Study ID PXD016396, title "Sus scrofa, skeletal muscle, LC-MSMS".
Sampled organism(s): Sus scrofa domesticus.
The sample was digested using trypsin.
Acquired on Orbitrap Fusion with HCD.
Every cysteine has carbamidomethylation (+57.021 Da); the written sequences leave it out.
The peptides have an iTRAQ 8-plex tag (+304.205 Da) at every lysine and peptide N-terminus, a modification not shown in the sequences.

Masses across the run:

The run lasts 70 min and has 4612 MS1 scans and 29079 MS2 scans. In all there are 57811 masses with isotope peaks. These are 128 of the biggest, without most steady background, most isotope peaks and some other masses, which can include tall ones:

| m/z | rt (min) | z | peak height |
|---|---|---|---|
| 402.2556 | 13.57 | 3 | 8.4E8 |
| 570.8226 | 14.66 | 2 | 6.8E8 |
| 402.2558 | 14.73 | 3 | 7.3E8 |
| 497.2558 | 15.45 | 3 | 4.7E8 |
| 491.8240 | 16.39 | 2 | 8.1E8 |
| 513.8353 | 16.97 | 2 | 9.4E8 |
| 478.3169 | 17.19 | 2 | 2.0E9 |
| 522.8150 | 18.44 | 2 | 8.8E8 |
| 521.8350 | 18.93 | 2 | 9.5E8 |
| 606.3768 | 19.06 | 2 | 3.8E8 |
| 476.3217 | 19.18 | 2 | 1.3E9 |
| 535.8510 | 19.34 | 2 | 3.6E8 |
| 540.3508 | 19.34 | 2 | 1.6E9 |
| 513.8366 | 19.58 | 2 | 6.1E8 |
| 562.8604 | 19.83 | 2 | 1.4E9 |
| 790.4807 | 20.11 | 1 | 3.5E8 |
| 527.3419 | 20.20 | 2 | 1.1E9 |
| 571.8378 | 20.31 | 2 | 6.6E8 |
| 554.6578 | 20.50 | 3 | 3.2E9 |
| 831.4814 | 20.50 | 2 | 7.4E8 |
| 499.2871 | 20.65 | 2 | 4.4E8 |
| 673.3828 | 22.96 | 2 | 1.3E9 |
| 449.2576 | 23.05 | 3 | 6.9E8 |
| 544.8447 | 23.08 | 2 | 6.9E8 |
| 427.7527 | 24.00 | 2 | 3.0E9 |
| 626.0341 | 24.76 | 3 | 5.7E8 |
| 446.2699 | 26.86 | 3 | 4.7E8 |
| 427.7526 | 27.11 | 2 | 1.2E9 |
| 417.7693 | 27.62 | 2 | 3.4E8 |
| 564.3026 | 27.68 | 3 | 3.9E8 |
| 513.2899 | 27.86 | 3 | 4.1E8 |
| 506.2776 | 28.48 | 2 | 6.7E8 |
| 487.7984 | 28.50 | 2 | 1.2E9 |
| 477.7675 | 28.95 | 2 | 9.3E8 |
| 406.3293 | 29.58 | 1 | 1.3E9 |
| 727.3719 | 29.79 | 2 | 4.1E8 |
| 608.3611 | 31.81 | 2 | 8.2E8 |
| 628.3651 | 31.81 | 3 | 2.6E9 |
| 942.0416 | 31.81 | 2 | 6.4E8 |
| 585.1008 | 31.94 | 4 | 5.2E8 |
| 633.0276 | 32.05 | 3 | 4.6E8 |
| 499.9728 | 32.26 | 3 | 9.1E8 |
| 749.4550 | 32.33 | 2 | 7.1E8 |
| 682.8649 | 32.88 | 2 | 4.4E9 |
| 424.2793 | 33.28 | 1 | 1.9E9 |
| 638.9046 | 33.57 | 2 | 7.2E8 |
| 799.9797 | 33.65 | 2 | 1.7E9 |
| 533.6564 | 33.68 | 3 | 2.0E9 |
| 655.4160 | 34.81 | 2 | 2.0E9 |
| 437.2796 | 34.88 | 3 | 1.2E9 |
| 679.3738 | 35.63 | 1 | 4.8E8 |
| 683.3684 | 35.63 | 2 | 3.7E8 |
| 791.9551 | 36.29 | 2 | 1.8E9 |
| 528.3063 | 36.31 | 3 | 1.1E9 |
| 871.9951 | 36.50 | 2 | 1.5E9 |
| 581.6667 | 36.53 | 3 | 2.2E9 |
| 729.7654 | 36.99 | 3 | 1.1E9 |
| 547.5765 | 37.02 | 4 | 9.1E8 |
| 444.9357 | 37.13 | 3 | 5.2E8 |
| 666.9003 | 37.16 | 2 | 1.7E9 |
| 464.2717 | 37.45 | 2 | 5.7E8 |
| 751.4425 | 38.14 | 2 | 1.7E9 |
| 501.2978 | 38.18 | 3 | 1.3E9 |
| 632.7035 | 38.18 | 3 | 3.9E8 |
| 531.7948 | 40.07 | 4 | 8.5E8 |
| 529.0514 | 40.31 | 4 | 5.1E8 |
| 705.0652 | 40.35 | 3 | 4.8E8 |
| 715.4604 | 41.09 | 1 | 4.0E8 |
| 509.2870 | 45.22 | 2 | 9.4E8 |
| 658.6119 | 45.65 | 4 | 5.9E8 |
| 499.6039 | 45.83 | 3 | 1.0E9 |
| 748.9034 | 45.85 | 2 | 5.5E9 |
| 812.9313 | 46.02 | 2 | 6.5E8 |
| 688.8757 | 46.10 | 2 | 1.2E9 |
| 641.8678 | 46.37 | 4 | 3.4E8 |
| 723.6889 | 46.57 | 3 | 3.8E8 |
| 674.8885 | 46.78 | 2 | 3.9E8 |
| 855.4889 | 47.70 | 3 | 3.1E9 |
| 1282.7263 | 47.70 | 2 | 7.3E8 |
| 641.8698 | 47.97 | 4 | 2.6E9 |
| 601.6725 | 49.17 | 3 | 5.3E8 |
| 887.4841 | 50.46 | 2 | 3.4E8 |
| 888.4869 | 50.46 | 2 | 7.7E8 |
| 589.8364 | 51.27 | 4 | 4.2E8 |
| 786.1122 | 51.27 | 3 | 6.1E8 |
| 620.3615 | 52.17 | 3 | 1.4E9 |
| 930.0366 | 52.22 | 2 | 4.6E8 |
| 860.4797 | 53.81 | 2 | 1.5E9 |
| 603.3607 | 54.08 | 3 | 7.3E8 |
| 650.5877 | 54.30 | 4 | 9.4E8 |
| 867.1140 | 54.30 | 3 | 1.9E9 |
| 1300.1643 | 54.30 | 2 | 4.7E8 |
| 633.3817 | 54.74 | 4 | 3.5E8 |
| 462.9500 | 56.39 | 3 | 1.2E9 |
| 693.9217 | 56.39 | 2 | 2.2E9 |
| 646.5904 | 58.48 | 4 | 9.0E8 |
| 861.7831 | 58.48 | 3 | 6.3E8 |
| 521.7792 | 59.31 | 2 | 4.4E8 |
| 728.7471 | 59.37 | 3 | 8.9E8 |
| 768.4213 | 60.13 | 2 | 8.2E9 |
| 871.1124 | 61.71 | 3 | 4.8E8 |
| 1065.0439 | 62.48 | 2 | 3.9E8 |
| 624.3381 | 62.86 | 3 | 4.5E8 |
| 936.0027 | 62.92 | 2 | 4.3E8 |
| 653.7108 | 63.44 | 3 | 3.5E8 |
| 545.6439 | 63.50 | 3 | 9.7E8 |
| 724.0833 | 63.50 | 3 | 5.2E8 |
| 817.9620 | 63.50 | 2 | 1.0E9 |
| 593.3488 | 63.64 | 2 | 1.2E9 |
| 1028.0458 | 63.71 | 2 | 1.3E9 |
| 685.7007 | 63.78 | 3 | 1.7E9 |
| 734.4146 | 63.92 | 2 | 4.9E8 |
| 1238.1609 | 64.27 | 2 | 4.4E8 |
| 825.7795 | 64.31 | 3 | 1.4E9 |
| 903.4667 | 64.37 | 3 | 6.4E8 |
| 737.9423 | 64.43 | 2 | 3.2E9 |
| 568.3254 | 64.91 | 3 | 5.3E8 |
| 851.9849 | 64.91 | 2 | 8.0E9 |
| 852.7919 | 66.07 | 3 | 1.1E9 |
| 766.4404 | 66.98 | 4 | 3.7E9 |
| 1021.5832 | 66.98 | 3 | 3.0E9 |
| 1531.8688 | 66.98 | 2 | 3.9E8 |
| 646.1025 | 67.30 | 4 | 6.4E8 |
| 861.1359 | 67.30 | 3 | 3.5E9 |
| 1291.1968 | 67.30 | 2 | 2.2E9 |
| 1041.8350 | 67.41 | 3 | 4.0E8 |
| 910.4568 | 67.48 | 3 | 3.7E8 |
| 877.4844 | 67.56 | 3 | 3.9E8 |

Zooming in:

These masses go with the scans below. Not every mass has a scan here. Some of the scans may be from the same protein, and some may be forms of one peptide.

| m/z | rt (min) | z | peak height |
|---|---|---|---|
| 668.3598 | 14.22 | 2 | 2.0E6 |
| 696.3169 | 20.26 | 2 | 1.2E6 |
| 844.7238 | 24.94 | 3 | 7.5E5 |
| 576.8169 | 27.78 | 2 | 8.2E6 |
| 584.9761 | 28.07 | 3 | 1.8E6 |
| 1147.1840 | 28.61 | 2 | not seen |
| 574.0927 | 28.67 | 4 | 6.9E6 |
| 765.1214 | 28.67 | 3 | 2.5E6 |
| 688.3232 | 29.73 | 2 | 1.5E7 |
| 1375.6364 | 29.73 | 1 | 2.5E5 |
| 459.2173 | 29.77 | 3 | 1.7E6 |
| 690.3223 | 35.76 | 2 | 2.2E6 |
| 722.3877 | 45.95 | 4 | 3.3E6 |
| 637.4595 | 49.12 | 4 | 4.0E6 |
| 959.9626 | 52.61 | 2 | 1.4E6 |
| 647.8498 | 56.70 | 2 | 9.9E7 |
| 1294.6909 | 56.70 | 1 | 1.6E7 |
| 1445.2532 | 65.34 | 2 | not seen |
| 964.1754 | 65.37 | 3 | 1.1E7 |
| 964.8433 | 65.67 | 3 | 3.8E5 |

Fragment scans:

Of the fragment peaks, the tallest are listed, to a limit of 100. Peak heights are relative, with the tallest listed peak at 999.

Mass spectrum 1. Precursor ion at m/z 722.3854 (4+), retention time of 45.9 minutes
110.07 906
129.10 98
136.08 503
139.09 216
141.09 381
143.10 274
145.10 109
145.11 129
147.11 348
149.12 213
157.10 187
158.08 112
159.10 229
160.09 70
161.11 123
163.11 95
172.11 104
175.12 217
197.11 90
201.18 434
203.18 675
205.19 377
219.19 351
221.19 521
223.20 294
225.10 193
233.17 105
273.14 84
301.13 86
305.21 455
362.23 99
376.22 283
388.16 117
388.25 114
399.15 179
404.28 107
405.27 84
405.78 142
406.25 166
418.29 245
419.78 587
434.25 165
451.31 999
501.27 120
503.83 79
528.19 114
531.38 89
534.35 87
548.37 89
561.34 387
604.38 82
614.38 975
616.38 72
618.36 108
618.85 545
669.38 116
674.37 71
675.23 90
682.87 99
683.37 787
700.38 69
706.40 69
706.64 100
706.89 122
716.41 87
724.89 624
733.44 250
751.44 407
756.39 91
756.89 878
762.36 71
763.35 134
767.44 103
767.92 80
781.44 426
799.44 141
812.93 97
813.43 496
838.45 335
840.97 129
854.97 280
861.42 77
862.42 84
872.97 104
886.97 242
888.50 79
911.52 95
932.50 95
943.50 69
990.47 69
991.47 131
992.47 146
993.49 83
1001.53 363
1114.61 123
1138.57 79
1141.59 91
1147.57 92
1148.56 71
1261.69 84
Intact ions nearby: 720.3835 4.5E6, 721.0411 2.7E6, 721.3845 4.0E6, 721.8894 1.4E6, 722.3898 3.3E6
Likeliest peptide: TKPADDEM(ox)LFIYSHYK
Conf.: 99%
Protein: Acyl-CoA-binding protein (DBI, P12026)
Fragment ions:
110.07 → imm. H
136.08 → imm. Y
225.10 → int. SH
301.13 → int. HY
376.22 → y3++
388.16 → int. YSH
399.15 → int. PADD
406.25 → b1
419.78 → b2++
451.31 → y1
501.27 → y5++
503.83 → b4++
528.19 → int. PADDE
561.34 → b5++
614.38 → y2
618.85 → b6++
674.37 → b7-H2O++
675.23 → int. PADDEM(ox)
683.37 → b7++
751.44 → y3
756.89 → b8++
813.43 → b9++
886.97 → b10++
943.50 → b11++
1001.53 → y5
1114.61 → y6
1261.69 → y7

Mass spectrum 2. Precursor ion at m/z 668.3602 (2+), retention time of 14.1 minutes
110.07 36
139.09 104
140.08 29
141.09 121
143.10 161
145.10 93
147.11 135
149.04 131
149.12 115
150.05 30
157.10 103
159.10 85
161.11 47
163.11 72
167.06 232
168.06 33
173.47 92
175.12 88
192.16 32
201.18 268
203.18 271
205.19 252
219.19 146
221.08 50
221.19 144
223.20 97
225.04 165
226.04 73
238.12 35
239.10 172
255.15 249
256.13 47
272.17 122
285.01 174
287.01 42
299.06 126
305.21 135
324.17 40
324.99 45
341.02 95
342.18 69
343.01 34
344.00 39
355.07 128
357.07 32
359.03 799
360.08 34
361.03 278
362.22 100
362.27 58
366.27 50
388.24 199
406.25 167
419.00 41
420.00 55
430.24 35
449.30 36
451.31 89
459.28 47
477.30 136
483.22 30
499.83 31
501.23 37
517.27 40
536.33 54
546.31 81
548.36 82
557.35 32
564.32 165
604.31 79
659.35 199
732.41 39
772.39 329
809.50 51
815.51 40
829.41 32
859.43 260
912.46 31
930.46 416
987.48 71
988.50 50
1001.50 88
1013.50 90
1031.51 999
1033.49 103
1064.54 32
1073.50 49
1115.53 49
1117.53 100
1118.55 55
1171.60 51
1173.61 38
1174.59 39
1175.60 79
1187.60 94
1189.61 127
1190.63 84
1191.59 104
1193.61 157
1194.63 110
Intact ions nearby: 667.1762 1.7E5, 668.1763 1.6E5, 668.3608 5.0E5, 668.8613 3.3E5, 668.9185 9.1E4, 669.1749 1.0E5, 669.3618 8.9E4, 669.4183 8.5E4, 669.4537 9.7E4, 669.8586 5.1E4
Likeliest peptide: TASPASSASPR
Conf.: 99%
Protein: PDZ and LIM domain 1 (PDLIM1, A0A8D1IC98)
Fragment ions:
175.12 → y1
238.12 → int. ASP-H2O
255.15 → y2-NH3
256.13 → int. ASP
272.17 → y2
342.18 → y3-NH3
406.25 → b1
430.24 → y4
449.30 → a2
459.28 → b2-H2O
477.30 → b2
501.23 → int. PASSAS
517.27 → y5
536.33 → a3
546.31 → b3-H2O
564.32 → b3
604.31 → y6
659.35 → precursor-H2O++
732.41 → b5
772.39 → y8
859.43 → y9
912.46 → y10-H2O
930.46 → y10
1064.54 → b9

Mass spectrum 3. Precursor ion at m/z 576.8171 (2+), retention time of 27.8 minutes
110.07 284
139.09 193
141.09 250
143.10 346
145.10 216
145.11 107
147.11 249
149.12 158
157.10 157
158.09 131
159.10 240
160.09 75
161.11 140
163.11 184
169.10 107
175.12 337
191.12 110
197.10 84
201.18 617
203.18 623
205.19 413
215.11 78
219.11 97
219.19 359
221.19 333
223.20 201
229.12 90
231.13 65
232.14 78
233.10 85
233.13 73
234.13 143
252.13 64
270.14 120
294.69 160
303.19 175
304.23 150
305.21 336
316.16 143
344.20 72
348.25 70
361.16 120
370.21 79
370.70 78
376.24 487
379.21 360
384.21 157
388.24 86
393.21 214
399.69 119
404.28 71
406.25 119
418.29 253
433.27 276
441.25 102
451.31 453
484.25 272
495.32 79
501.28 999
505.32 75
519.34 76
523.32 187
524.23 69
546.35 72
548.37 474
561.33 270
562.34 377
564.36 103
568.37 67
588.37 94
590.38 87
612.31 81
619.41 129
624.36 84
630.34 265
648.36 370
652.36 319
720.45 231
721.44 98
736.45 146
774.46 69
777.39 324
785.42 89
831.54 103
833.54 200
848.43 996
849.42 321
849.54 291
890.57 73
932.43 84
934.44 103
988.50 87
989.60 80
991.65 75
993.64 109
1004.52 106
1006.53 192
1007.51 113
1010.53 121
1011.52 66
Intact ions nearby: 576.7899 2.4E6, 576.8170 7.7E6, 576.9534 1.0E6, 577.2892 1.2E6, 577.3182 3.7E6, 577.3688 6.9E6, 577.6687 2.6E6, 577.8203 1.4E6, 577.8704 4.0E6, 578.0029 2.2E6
Likeliest peptide: unidentified

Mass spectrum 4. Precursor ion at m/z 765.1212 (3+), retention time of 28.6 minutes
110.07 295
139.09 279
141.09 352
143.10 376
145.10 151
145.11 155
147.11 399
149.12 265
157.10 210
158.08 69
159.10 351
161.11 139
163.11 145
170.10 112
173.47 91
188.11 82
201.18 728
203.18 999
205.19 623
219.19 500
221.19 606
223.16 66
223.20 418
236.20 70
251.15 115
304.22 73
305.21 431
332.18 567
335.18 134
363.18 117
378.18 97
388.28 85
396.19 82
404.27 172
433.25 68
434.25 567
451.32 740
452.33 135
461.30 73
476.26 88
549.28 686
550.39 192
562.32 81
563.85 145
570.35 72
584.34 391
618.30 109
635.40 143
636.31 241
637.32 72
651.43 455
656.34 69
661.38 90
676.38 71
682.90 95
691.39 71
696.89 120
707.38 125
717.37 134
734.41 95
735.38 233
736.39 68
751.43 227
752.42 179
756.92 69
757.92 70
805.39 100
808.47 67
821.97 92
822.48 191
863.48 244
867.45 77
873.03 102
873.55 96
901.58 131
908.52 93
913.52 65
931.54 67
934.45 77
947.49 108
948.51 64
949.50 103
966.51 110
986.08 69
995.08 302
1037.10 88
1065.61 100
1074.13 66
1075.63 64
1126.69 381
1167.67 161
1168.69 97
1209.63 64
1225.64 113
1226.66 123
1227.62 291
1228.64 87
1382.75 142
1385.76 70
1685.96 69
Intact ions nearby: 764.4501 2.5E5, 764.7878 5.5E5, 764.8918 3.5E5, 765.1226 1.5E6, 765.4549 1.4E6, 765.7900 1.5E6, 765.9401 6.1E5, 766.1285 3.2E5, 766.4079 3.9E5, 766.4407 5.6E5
Likeliest peptide: EDSVKPGAHLTVK
Conf.: 99%
Protein: Heterogeneous nuclear ribonucleoprotein A3 (HNRNPA3, A0A4X1UJV5)
Fragment ions:
110.07 → imm. H
363.18 → int. PGAH
434.25 → b1
451.32 → y1
549.28 → b2
550.39 → y2
563.85 → y8++
584.34 → b5++
618.30 → b3-H2O
636.31 → b3
651.43 → y3
661.38 → b7++
696.89 → b8++
707.38 → a4
717.37 → b4-H2O
735.38 → b4
756.92 → b9-NH3++
821.97 → b10++
863.48 → b11-H2O++
873.03 → y11++
901.58 → y5
913.52 → b12-NH3++
1126.69 → y8
1167.67 → b5

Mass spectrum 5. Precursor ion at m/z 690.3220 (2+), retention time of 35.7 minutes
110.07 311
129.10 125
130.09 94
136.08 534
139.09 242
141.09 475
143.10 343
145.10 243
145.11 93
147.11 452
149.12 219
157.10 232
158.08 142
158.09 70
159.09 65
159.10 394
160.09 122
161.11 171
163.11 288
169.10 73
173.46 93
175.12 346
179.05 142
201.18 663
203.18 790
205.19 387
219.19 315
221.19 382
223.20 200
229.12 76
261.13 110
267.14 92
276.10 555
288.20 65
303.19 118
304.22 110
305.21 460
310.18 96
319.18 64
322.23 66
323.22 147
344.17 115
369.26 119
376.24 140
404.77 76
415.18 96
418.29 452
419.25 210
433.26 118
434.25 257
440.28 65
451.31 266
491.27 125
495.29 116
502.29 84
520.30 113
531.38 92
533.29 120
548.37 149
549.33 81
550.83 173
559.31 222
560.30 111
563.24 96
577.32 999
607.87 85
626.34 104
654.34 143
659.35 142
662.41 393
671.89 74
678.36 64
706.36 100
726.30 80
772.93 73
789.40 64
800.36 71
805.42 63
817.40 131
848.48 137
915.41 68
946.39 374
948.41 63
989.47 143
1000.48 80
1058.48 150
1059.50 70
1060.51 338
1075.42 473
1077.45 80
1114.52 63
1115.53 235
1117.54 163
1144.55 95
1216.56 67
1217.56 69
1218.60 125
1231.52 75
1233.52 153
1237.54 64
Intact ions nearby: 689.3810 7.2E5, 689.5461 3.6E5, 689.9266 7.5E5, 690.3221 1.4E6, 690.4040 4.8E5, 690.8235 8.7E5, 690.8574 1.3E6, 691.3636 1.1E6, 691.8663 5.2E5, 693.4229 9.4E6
Likeliest peptide: EGYYMRPC
Conf.: 65%
Protein: 4-trimethylaminobutyraldehyde dehydrogenase (ALDH9A1, Q29228), if the peptide is right
Fragment ions:
136.08 → imm. Y
179.05 → y1
276.10 → y2
415.18 → y3-NH3
434.25 → b1
491.27 → b2
563.24 → y4
626.34 → a3
654.34 → b3
726.30 → y5
789.40 → a4
817.40 → b4
946.39 → y7

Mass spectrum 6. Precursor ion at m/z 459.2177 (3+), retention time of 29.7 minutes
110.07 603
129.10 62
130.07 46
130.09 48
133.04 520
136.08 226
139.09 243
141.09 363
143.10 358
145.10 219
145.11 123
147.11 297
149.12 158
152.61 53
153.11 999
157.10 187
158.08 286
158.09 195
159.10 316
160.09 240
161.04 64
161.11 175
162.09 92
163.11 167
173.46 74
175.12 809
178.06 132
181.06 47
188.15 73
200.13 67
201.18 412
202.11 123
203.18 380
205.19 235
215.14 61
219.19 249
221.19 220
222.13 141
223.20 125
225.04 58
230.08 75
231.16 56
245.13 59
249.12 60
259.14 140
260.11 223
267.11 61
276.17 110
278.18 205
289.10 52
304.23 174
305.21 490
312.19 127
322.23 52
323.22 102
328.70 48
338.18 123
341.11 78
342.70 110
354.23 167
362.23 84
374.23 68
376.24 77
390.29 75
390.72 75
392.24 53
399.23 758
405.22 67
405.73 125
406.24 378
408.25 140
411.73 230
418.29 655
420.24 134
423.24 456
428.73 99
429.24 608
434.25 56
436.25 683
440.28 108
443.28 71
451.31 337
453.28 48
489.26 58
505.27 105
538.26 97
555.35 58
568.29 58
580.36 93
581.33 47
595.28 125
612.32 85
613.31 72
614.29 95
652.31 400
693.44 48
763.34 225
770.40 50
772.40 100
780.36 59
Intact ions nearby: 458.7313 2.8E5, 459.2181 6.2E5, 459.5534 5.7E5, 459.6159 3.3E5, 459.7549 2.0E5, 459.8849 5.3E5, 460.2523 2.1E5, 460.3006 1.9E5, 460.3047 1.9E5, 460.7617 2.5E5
Likeliest peptide: MCQGGDFTR
Conf.: 99%
Protein: Peptidyl-prolyl cis-trans isomerase A (PPIA, P62936)
Fragment ions:
133.04 → imm. C(cam)
158.09 → y1-NH3
175.12 → y1
259.14 → y2-NH3
276.17 → y2
405.22 → y3-H2O
408.25 → a1
423.24 → y3
436.25 → b1
538.26 → y4
568.29 → a2
595.28 → y5
652.31 → y6
763.34 → y7-NH3
780.36 → y7

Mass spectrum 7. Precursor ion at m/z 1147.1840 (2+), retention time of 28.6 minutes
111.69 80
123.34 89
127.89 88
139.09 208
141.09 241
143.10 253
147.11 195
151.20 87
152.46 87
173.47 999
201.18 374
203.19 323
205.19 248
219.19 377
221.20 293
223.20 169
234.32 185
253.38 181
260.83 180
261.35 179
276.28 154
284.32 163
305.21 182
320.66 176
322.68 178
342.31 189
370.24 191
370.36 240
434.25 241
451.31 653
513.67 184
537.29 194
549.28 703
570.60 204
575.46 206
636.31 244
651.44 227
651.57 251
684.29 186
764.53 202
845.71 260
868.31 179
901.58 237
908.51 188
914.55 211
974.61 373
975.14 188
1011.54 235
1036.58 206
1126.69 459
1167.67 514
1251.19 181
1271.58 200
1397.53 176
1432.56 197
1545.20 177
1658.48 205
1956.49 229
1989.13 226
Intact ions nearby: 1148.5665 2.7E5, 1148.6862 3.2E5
Same neutral mass as scan 4, at another charge and at about the same time. Recurring here: that scan's b1, b2, b3, b5, y1, y3, y5 and y8.
Likeliest peptide: EDSVKPGAHLTVK
Conf.: 99%
Protein: Heterogeneous nuclear ribonucleoprotein A3 (HNRNPA3, A0A4X1UJV5)
Fragment ions:
434.25 → b1
451.31 → y1
549.28 → b2
636.31 → b3
651.44 → y3
764.53 → y4
901.58 → y5
1126.69 → y8
1167.67 → b5

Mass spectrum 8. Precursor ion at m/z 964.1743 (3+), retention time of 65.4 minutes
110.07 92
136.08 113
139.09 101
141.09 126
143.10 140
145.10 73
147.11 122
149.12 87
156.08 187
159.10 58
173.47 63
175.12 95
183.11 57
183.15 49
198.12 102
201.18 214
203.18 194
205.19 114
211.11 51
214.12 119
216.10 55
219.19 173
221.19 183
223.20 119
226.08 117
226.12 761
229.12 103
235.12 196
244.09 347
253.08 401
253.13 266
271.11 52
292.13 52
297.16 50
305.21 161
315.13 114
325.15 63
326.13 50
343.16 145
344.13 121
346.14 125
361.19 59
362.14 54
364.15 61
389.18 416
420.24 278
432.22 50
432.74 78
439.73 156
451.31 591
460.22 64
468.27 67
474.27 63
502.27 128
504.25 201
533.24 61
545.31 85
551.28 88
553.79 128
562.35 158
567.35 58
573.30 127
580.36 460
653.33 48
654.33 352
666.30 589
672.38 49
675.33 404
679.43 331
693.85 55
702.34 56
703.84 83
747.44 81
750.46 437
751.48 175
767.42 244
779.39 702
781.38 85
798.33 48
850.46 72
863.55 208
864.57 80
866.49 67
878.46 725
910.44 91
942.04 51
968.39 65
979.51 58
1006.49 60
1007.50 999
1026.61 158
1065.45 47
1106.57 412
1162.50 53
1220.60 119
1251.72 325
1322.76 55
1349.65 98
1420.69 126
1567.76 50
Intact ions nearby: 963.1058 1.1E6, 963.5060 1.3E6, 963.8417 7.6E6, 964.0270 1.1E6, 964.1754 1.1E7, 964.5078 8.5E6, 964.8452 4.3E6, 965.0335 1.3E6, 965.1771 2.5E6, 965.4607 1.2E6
Likeliest peptide: DMDLVEVNEAFAPQYLAVEK selected as M+1
Conf.: 99%
Protein: Acetyl-CoA acyltransferase 2 (ACAA2, A0A8D0NUH5)
Fragment ions:
136.08 → imm. Y
198.12 → int. PQ-CO
214.12 → int. VN
216.10 → int. NE-CO
226.08 → int. NE-H2O
226.12 → int. PQ
229.12 → int. DL
244.09 → int. NE
292.13 → int. QY
297.16 → int. APQ
315.13 → int. NEA
325.15 → int. EVN-H2O
343.16 → int. EVN
389.18 → int. PQY
420.24 → b1
451.31 → y1
460.22 → int. APQY
502.27 → int. PQYL
551.28 → b2
562.35 → y2-H2O
573.30 → int. PQYLA
580.36 → y2
666.30 → b3
679.43 → y3
750.46 → y4
779.39 → b4
850.46 → a5
863.55 → y5
878.46 → b5
979.51 → a6
1007.50 → b6
1026.61 → y6
1106.57 → b7
1220.60 → b8
1251.72 → y8
1322.76 → y9
1349.65 → b9
1420.69 → b10
1567.76 → b11

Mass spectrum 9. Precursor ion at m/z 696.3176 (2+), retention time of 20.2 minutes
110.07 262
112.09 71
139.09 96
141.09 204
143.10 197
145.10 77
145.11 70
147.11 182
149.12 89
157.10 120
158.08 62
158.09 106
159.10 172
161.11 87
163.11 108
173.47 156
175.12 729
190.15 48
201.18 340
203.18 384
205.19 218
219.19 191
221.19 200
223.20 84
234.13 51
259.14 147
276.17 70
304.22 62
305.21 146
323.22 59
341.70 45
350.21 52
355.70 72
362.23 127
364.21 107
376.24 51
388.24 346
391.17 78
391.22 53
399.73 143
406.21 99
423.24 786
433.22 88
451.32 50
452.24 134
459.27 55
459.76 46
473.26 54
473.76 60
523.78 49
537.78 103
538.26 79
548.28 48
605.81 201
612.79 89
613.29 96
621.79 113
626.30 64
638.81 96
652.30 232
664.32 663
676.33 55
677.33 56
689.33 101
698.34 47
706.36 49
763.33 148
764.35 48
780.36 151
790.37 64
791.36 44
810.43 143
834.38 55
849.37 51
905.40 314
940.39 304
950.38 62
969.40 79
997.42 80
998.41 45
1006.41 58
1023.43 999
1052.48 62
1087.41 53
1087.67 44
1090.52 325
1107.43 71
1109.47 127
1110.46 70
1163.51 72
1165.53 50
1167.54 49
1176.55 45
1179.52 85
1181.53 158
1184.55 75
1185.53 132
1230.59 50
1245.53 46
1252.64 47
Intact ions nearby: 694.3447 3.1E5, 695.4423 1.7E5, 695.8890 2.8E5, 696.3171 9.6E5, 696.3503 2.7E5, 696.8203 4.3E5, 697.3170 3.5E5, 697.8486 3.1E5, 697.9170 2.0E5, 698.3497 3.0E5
Relative to scan 6, the neutral mass is about 15.99 Da heavier. Recurring here: that scan's y1, y2, y3, y4, y6 and y7. Shifted by that mass: scan 6's b1 to 452.24.
Likeliest peptide: M(ox)CQGGDFTR
Conf.: 99%
Protein: Peptidyl-prolyl cis-trans isomerase A (PPIA, P62936)
Fragment ions:
112.09 → imm. R-NH3
158.09 → y1-NH3
175.12 → y1
259.14 → y2-NH3
276.17 → y2
406.21 → y3-NH3
423.24 → y3
452.24 → b1
538.26 → y4
652.30 → y6
664.32 → precursor-CH4SO++
763.33 → y7-NH3
780.36 → y7
940.39 → y8
969.40 → b6

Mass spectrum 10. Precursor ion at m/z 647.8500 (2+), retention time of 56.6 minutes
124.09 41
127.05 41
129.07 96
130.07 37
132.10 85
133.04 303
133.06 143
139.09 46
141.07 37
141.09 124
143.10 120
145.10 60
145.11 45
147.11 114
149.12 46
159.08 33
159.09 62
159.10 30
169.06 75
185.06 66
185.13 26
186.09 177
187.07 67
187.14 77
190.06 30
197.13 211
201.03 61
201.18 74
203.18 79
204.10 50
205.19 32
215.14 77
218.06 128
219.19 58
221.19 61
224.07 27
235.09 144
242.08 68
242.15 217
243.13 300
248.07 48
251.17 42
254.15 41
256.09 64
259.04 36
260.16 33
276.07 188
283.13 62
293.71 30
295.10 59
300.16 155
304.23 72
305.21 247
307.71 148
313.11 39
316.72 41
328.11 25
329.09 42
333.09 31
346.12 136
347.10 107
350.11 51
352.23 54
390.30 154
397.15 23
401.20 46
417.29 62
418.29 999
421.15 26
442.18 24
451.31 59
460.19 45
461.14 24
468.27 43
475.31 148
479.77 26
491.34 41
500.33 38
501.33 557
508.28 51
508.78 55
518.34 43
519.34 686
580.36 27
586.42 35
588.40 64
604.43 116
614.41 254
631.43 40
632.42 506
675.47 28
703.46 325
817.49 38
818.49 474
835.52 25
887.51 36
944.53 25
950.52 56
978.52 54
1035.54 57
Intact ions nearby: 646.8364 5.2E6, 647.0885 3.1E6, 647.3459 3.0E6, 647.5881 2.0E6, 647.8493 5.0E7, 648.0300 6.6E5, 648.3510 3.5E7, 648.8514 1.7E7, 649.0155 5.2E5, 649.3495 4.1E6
Likeliest peptide: ITIADCGQI
Conf.: 99%
Protein: Peptidyl-prolyl cis-trans isomerase A (PPIA, P62936)
Fragment ions:
132.10 → y1
133.04 → imm. C(cam)
159.08 → int. AD-CO
185.13 → int. IA
186.09 → int. GQ
187.07 → int. AD
187.14 → int. TI-CO
190.06 → int. CG-CO
197.13 → int. TI-H2O
215.14 → int. TI
218.06 → int. CG
242.15 → y2-H2O
243.13 → y2-NH3
248.07 → int. DC-CO
276.07 → int. DC
300.16 → y3-NH3
333.09 → int. DCG
346.12 → int. CGQ
347.10 → int. ADC
390.30 → a1
401.20 → int. TIAD
418.29 → b1
460.19 → y4-NH3
491.34 → a2
501.33 → b2-H2O
519.34 → b2
604.43 → a3
614.41 → b3-H2O
632.42 → b3
675.47 → a4
703.46 → b4
818.49 → b5
950.52 → a6
978.52 → b6
1035.54 → b7

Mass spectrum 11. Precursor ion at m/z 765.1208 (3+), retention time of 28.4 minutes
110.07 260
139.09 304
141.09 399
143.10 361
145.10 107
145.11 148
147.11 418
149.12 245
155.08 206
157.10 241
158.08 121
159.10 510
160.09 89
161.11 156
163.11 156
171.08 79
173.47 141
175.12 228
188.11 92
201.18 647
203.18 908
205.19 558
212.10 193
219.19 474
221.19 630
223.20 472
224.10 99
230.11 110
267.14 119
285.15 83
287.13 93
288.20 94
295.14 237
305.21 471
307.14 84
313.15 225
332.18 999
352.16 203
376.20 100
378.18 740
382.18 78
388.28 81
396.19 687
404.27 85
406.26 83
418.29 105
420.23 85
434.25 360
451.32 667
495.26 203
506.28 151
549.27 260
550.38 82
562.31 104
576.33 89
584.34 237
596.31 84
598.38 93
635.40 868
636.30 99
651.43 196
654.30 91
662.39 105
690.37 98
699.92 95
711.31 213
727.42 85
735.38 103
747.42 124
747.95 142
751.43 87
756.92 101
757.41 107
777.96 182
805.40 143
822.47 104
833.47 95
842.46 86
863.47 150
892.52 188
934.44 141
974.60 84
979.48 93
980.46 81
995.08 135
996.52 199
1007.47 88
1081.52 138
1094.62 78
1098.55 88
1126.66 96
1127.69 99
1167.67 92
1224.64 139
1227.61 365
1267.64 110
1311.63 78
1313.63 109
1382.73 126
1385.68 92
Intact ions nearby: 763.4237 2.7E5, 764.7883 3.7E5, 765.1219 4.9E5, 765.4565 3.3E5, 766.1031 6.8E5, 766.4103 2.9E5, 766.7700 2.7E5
The same precursor as scan 4 and at about the same time. The peaks in common include that scan's b2, b3, b4, b5, b5++, y1, y2 and y3.
Likeliest peptide: EDSVKPGAHLTVK
Conf.: 90%
Protein: Heterogeneous nuclear ribonucleoprotein A3 (HNRNPA3, A0A4X1UJV5)
Fragment ions:
110.07 → imm. H
305.21 → tag ion
406.26 → a1
434.25 → b1
451.32 → y1
549.27 → b2
550.38 → y2
584.34 → b5++
636.30 → b3
651.43 → y3
735.38 → b4
756.92 → b9-NH3++
863.47 → b11-H2O++
1126.66 → y8
1167.67 → b5

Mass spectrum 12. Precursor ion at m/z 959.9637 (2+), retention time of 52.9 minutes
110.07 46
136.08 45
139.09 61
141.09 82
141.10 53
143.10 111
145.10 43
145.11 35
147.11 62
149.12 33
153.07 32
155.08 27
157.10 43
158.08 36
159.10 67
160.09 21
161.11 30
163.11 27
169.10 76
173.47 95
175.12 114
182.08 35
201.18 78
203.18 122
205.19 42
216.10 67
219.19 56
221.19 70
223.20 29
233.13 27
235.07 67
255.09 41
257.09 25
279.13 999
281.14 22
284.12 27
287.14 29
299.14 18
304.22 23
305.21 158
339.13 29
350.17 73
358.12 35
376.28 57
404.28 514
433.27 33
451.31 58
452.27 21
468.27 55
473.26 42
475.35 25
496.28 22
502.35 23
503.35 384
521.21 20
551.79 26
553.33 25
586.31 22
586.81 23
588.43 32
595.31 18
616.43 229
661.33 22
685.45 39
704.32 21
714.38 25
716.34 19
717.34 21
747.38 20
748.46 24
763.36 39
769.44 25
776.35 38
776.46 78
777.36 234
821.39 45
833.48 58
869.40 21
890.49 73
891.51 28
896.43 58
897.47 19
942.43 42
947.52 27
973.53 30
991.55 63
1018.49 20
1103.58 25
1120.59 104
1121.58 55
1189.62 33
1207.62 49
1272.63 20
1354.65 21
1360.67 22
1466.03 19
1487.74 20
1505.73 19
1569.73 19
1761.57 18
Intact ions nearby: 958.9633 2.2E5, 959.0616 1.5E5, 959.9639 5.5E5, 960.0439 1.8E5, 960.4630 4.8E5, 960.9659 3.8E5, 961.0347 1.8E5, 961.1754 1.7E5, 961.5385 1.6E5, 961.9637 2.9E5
Likeliest peptide: VVLCGGTESM(ox)SQAPY
Conf.: 99%
Protein: Acetyl-CoA acyltransferase 2 (ACAA2, A0A8D0NUH5)
Fragment ions:
136.08 → imm. Y
141.10 → int. AP-CO
169.10 → int. AP
182.08 → y1
235.07 → int. SM(ox)
279.13 → y2
305.21 → tag ion
350.17 → y3
376.28 → a1
404.28 → b1
475.35 → a2
503.35 → b2
588.43 → a3
616.43 → b3
748.46 → a4
776.46 → b4
833.48 → b5
890.49 → b6
973.53 → b7-H2O
991.55 → b7
1120.59 → b8
1189.62 → b9-H2O
1207.62 → b9
1354.65 → b10
1569.73 → b12

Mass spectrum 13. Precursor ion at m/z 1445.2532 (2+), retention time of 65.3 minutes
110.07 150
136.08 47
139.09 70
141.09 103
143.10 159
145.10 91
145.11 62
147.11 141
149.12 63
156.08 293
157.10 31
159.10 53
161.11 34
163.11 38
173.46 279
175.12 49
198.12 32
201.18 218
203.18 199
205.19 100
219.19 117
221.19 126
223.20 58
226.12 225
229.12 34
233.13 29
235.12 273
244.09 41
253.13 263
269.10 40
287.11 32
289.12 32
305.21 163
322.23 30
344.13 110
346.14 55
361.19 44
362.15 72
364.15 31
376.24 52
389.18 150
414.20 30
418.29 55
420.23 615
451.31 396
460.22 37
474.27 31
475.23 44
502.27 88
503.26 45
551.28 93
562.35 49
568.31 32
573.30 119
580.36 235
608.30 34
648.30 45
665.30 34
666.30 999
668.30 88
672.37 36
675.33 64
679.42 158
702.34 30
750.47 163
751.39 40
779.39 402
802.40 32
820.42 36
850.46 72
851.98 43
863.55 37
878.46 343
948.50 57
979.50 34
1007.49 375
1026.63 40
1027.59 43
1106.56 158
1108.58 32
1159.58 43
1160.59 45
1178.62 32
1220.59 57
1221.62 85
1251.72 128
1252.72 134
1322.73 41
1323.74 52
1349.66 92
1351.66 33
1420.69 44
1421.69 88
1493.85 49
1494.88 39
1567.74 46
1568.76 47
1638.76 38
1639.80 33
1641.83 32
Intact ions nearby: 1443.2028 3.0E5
Likeliest peptide: DMDLVEVNEAFAPQYLAVEK
Conf.: 99%
Protein: Acetyl-CoA acyltransferase 2 (ACAA2, A0A8D0NUH5)
Fragment ions:
136.08 → imm. Y
198.12 → int. PQ-CO
226.12 → int. PQ
229.12 → int. DL
244.09 → int. NE
305.21 → tag ion
389.18 → int. PQY
420.23 → b1
451.31 → y1
460.22 → int. APQY
502.27 → int. PQYL
551.28 → b2
562.35 → y2-H2O
573.30 → int. PQYLA
580.36 → y2
648.30 → b3-H2O
666.30 → b3
672.37 → int. PQYLAV
679.42 → y3
750.47 → y4
751.39 → a4
779.39 → b4
850.46 → a5
863.55 → y5
878.46 → b5
979.50 → a6
1007.49 → b6
1026.63 → y6
1106.56 → b7
1220.59 → b8
1251.72 → y8
1252.72 → y8 isotope
1322.73 → y9
1323.74 → y9 isotope
1349.66 → b9
1420.69 → b10
1567.74 → b11
1638.76 → b12

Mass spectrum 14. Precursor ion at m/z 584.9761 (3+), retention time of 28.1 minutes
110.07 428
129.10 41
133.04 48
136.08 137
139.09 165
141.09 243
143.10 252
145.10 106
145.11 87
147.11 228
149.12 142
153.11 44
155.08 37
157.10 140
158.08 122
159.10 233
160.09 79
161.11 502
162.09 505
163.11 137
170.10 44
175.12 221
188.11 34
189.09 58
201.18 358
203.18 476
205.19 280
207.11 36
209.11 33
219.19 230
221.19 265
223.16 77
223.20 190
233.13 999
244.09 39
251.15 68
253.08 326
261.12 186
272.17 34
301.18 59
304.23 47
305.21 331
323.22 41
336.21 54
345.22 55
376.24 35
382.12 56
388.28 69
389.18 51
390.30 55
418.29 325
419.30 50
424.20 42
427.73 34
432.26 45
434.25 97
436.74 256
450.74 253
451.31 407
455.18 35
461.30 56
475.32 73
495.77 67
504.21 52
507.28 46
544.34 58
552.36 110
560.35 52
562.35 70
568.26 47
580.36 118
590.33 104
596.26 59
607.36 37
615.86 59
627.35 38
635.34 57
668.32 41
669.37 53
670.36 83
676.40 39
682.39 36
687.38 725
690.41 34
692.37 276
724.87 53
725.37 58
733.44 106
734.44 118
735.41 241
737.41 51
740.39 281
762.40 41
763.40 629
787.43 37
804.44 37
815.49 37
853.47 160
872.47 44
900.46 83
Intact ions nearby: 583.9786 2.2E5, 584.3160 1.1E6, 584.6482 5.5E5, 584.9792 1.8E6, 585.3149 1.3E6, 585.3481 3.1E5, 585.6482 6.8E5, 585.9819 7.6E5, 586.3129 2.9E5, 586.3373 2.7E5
Likeliest peptide: IGCGAHLCEK
Conf.: 99%
Protein: Peptidase inhibitor 16 (A0A8D1NWV8)
Fragment ions:
110.07 → imm. H
133.04 → imm. C(cam)
390.30 → a1
418.29 → b1
450.74 → b6++
451.31 → y1
475.32 → b2
495.77 → y5++
507.28 → b7++
562.35 → y2-H2O
580.36 → y2
635.34 → b3
668.32 → y9++
692.37 → b4
735.41 → a5
740.39 → y3
763.40 → b5
853.47 → y4
872.47 → a6
900.46 → b6

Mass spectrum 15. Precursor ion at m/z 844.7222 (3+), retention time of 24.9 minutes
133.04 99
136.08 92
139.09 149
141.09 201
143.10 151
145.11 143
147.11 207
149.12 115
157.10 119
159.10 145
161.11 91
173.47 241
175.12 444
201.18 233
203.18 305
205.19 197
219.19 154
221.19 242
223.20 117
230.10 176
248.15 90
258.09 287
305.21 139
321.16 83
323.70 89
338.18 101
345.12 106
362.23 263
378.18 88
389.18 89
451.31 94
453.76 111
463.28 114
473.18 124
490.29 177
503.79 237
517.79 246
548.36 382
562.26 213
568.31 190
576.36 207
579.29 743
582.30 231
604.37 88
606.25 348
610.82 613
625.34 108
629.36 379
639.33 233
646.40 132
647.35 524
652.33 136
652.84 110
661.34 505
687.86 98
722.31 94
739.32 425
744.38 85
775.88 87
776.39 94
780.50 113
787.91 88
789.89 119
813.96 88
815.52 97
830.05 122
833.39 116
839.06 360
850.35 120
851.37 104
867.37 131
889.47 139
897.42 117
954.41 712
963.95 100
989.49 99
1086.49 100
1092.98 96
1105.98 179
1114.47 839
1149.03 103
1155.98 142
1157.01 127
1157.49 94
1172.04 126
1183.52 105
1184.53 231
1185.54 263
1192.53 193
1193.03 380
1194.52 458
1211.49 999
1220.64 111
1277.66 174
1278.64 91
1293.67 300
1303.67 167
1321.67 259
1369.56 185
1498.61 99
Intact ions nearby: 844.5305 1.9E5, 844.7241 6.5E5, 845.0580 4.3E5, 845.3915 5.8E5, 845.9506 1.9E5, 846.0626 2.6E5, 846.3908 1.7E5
Likeliest peptide: GQRPYQEGTPCSQCPSGYR
Conf.: 99%
Protein: Peptidase inhibitor 16 (A0A8D1NWV8)
Fragment ions:
133.04 → imm. C(cam)
136.08 → imm. Y
175.12 → y1
230.10 → int. PC-CO
258.09 → int. PC
321.16 → y2-NH3
323.70 → b3++
338.18 → y2
345.12 → int. PCS
378.18 → y3-NH3
389.18 → int. PYQ
453.76 → b5++
473.18 → int. PCSQ
490.29 → b2
517.79 → b6++
562.26 → y5-NH3
579.29 → y5
582.30 → b7++
606.25 → y10++
610.82 → b8++
629.36 → b3-NH3
646.40 → b3
652.33 → b9-H2O++
652.84 → b9-NH3++
661.34 → b9++
739.32 → y6
789.89 → b11++
833.39 → b12++
839.06 → precursor-NH3+++
850.35 → y7-NH3
867.37 → y7
889.47 → b5-NH3
897.42 → b13++
954.41 → y8
1211.49 → y10
1220.64 → b8
1303.67 → b9-H2O
1321.67 → b9
1369.56 → y12
1498.61 → y13

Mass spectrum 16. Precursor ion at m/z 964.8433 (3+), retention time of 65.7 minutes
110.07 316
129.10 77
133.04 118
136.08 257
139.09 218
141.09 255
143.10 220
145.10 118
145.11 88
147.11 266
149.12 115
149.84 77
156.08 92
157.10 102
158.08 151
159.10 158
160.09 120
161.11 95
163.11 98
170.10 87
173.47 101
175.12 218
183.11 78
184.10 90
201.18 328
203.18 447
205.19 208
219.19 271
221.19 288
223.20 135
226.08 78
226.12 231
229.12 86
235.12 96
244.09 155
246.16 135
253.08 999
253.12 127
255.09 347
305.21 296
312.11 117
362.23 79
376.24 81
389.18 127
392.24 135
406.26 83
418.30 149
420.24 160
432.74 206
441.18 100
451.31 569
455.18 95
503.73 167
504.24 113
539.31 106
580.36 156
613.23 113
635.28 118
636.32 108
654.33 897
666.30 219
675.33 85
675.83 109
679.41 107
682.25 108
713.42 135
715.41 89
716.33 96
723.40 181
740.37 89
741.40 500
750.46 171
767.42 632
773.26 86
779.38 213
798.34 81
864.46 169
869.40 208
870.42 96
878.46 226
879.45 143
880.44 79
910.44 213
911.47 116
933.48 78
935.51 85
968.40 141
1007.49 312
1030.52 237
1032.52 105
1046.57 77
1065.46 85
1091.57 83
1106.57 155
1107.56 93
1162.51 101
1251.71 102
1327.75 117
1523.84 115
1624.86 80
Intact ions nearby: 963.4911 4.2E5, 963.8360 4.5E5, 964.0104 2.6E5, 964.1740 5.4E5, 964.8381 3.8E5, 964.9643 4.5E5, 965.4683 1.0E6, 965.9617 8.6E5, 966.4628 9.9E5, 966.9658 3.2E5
Likeliest peptide: DMDLVEVNEAFAPQYLAVEK selected as M+3
Conf.: 98%
Protein: Acetyl-CoA acyltransferase 2 (ACAA2, A0A8D0NUH5)
Fragment ions:
136.08 → imm. Y
392.24 → a1
420.24 → b1
451.31 → y1
580.36 → y2
666.30 → b3
750.46 → y4
779.38 → b4
878.46 → b5
1007.49 → b6
1106.57 → b7
1251.71 → y8
1523.84 → y11-NH3

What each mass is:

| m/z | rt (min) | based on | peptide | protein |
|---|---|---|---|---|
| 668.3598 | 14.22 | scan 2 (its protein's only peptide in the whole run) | TASPASSASPR | PDLIM1 (rests on one peptide) |
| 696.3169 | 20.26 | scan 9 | M(ox)CQGGDFTR | PPIA |
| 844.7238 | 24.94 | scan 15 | GQRPYQEGTPCSQCPSGYR | Peptidase inhibitor 16 (A0A8D1NWV8) |
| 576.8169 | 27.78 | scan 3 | unknown | - |
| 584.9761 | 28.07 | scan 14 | IGCGAHLCEK | Peptidase inhibitor 16 (A0A8D1NWV8) |
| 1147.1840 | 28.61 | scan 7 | EDSVKPGAHLTVK | HNRNPA3 |
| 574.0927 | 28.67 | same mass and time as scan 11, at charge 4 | EDSVKPGAHLTVK | HNRNPA3 |
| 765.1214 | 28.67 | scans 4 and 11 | EDSVKPGAHLTVK | HNRNPA3 |
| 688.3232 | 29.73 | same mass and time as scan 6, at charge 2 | MCQGGDFTR | PPIA |
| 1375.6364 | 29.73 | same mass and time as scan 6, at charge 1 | MCQGGDFTR | PPIA |
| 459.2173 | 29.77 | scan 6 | MCQGGDFTR | PPIA |
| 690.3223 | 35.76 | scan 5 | EGYYMRPC (uncertain) | ALDH9A1, if the peptide is right |
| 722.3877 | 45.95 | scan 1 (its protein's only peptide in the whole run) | TKPADDEM(ox)LFIYSHYK | DBI (rests on one peptide) |
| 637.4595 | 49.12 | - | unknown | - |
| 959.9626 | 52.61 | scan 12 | VVLCGGTESM(ox)SQAPY | ACAA2 |
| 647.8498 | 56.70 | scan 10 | ITIADCGQI | PPIA |
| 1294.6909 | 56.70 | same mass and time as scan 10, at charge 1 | ITIADCGQI | PPIA |
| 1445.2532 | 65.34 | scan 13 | DMDLVEVNEAFAPQYLAVEK | ACAA2 |
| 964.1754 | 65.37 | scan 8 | DMDLVEVNEAFAPQYLAVEK selected as M+1 | ACAA2 |
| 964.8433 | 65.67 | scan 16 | DMDLVEVNEAFAPQYLAVEK selected as M+3 | ACAA2 |

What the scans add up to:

- Scans 6, 9 and 10: 2 peptides of Peptidyl-prolyl cis-trans isomerase A (PPIA, P62936). These scans cover residues 61-69 and 156-164 of its 164 residues.
- Scans 8, 12, 13 and 16: 2 peptides of Acetyl-CoA acyltransferase 2 (ACAA2, A0A8D0NUH5). These scans cover residues 113-127 and 313-332 of its 398 residues.
- Scans 14 and 15: 2 peptides of Peptidase inhibitor 16 (A0A8D1NWV8). These scans cover residues 140-149 and 173-191 of its 461 residues.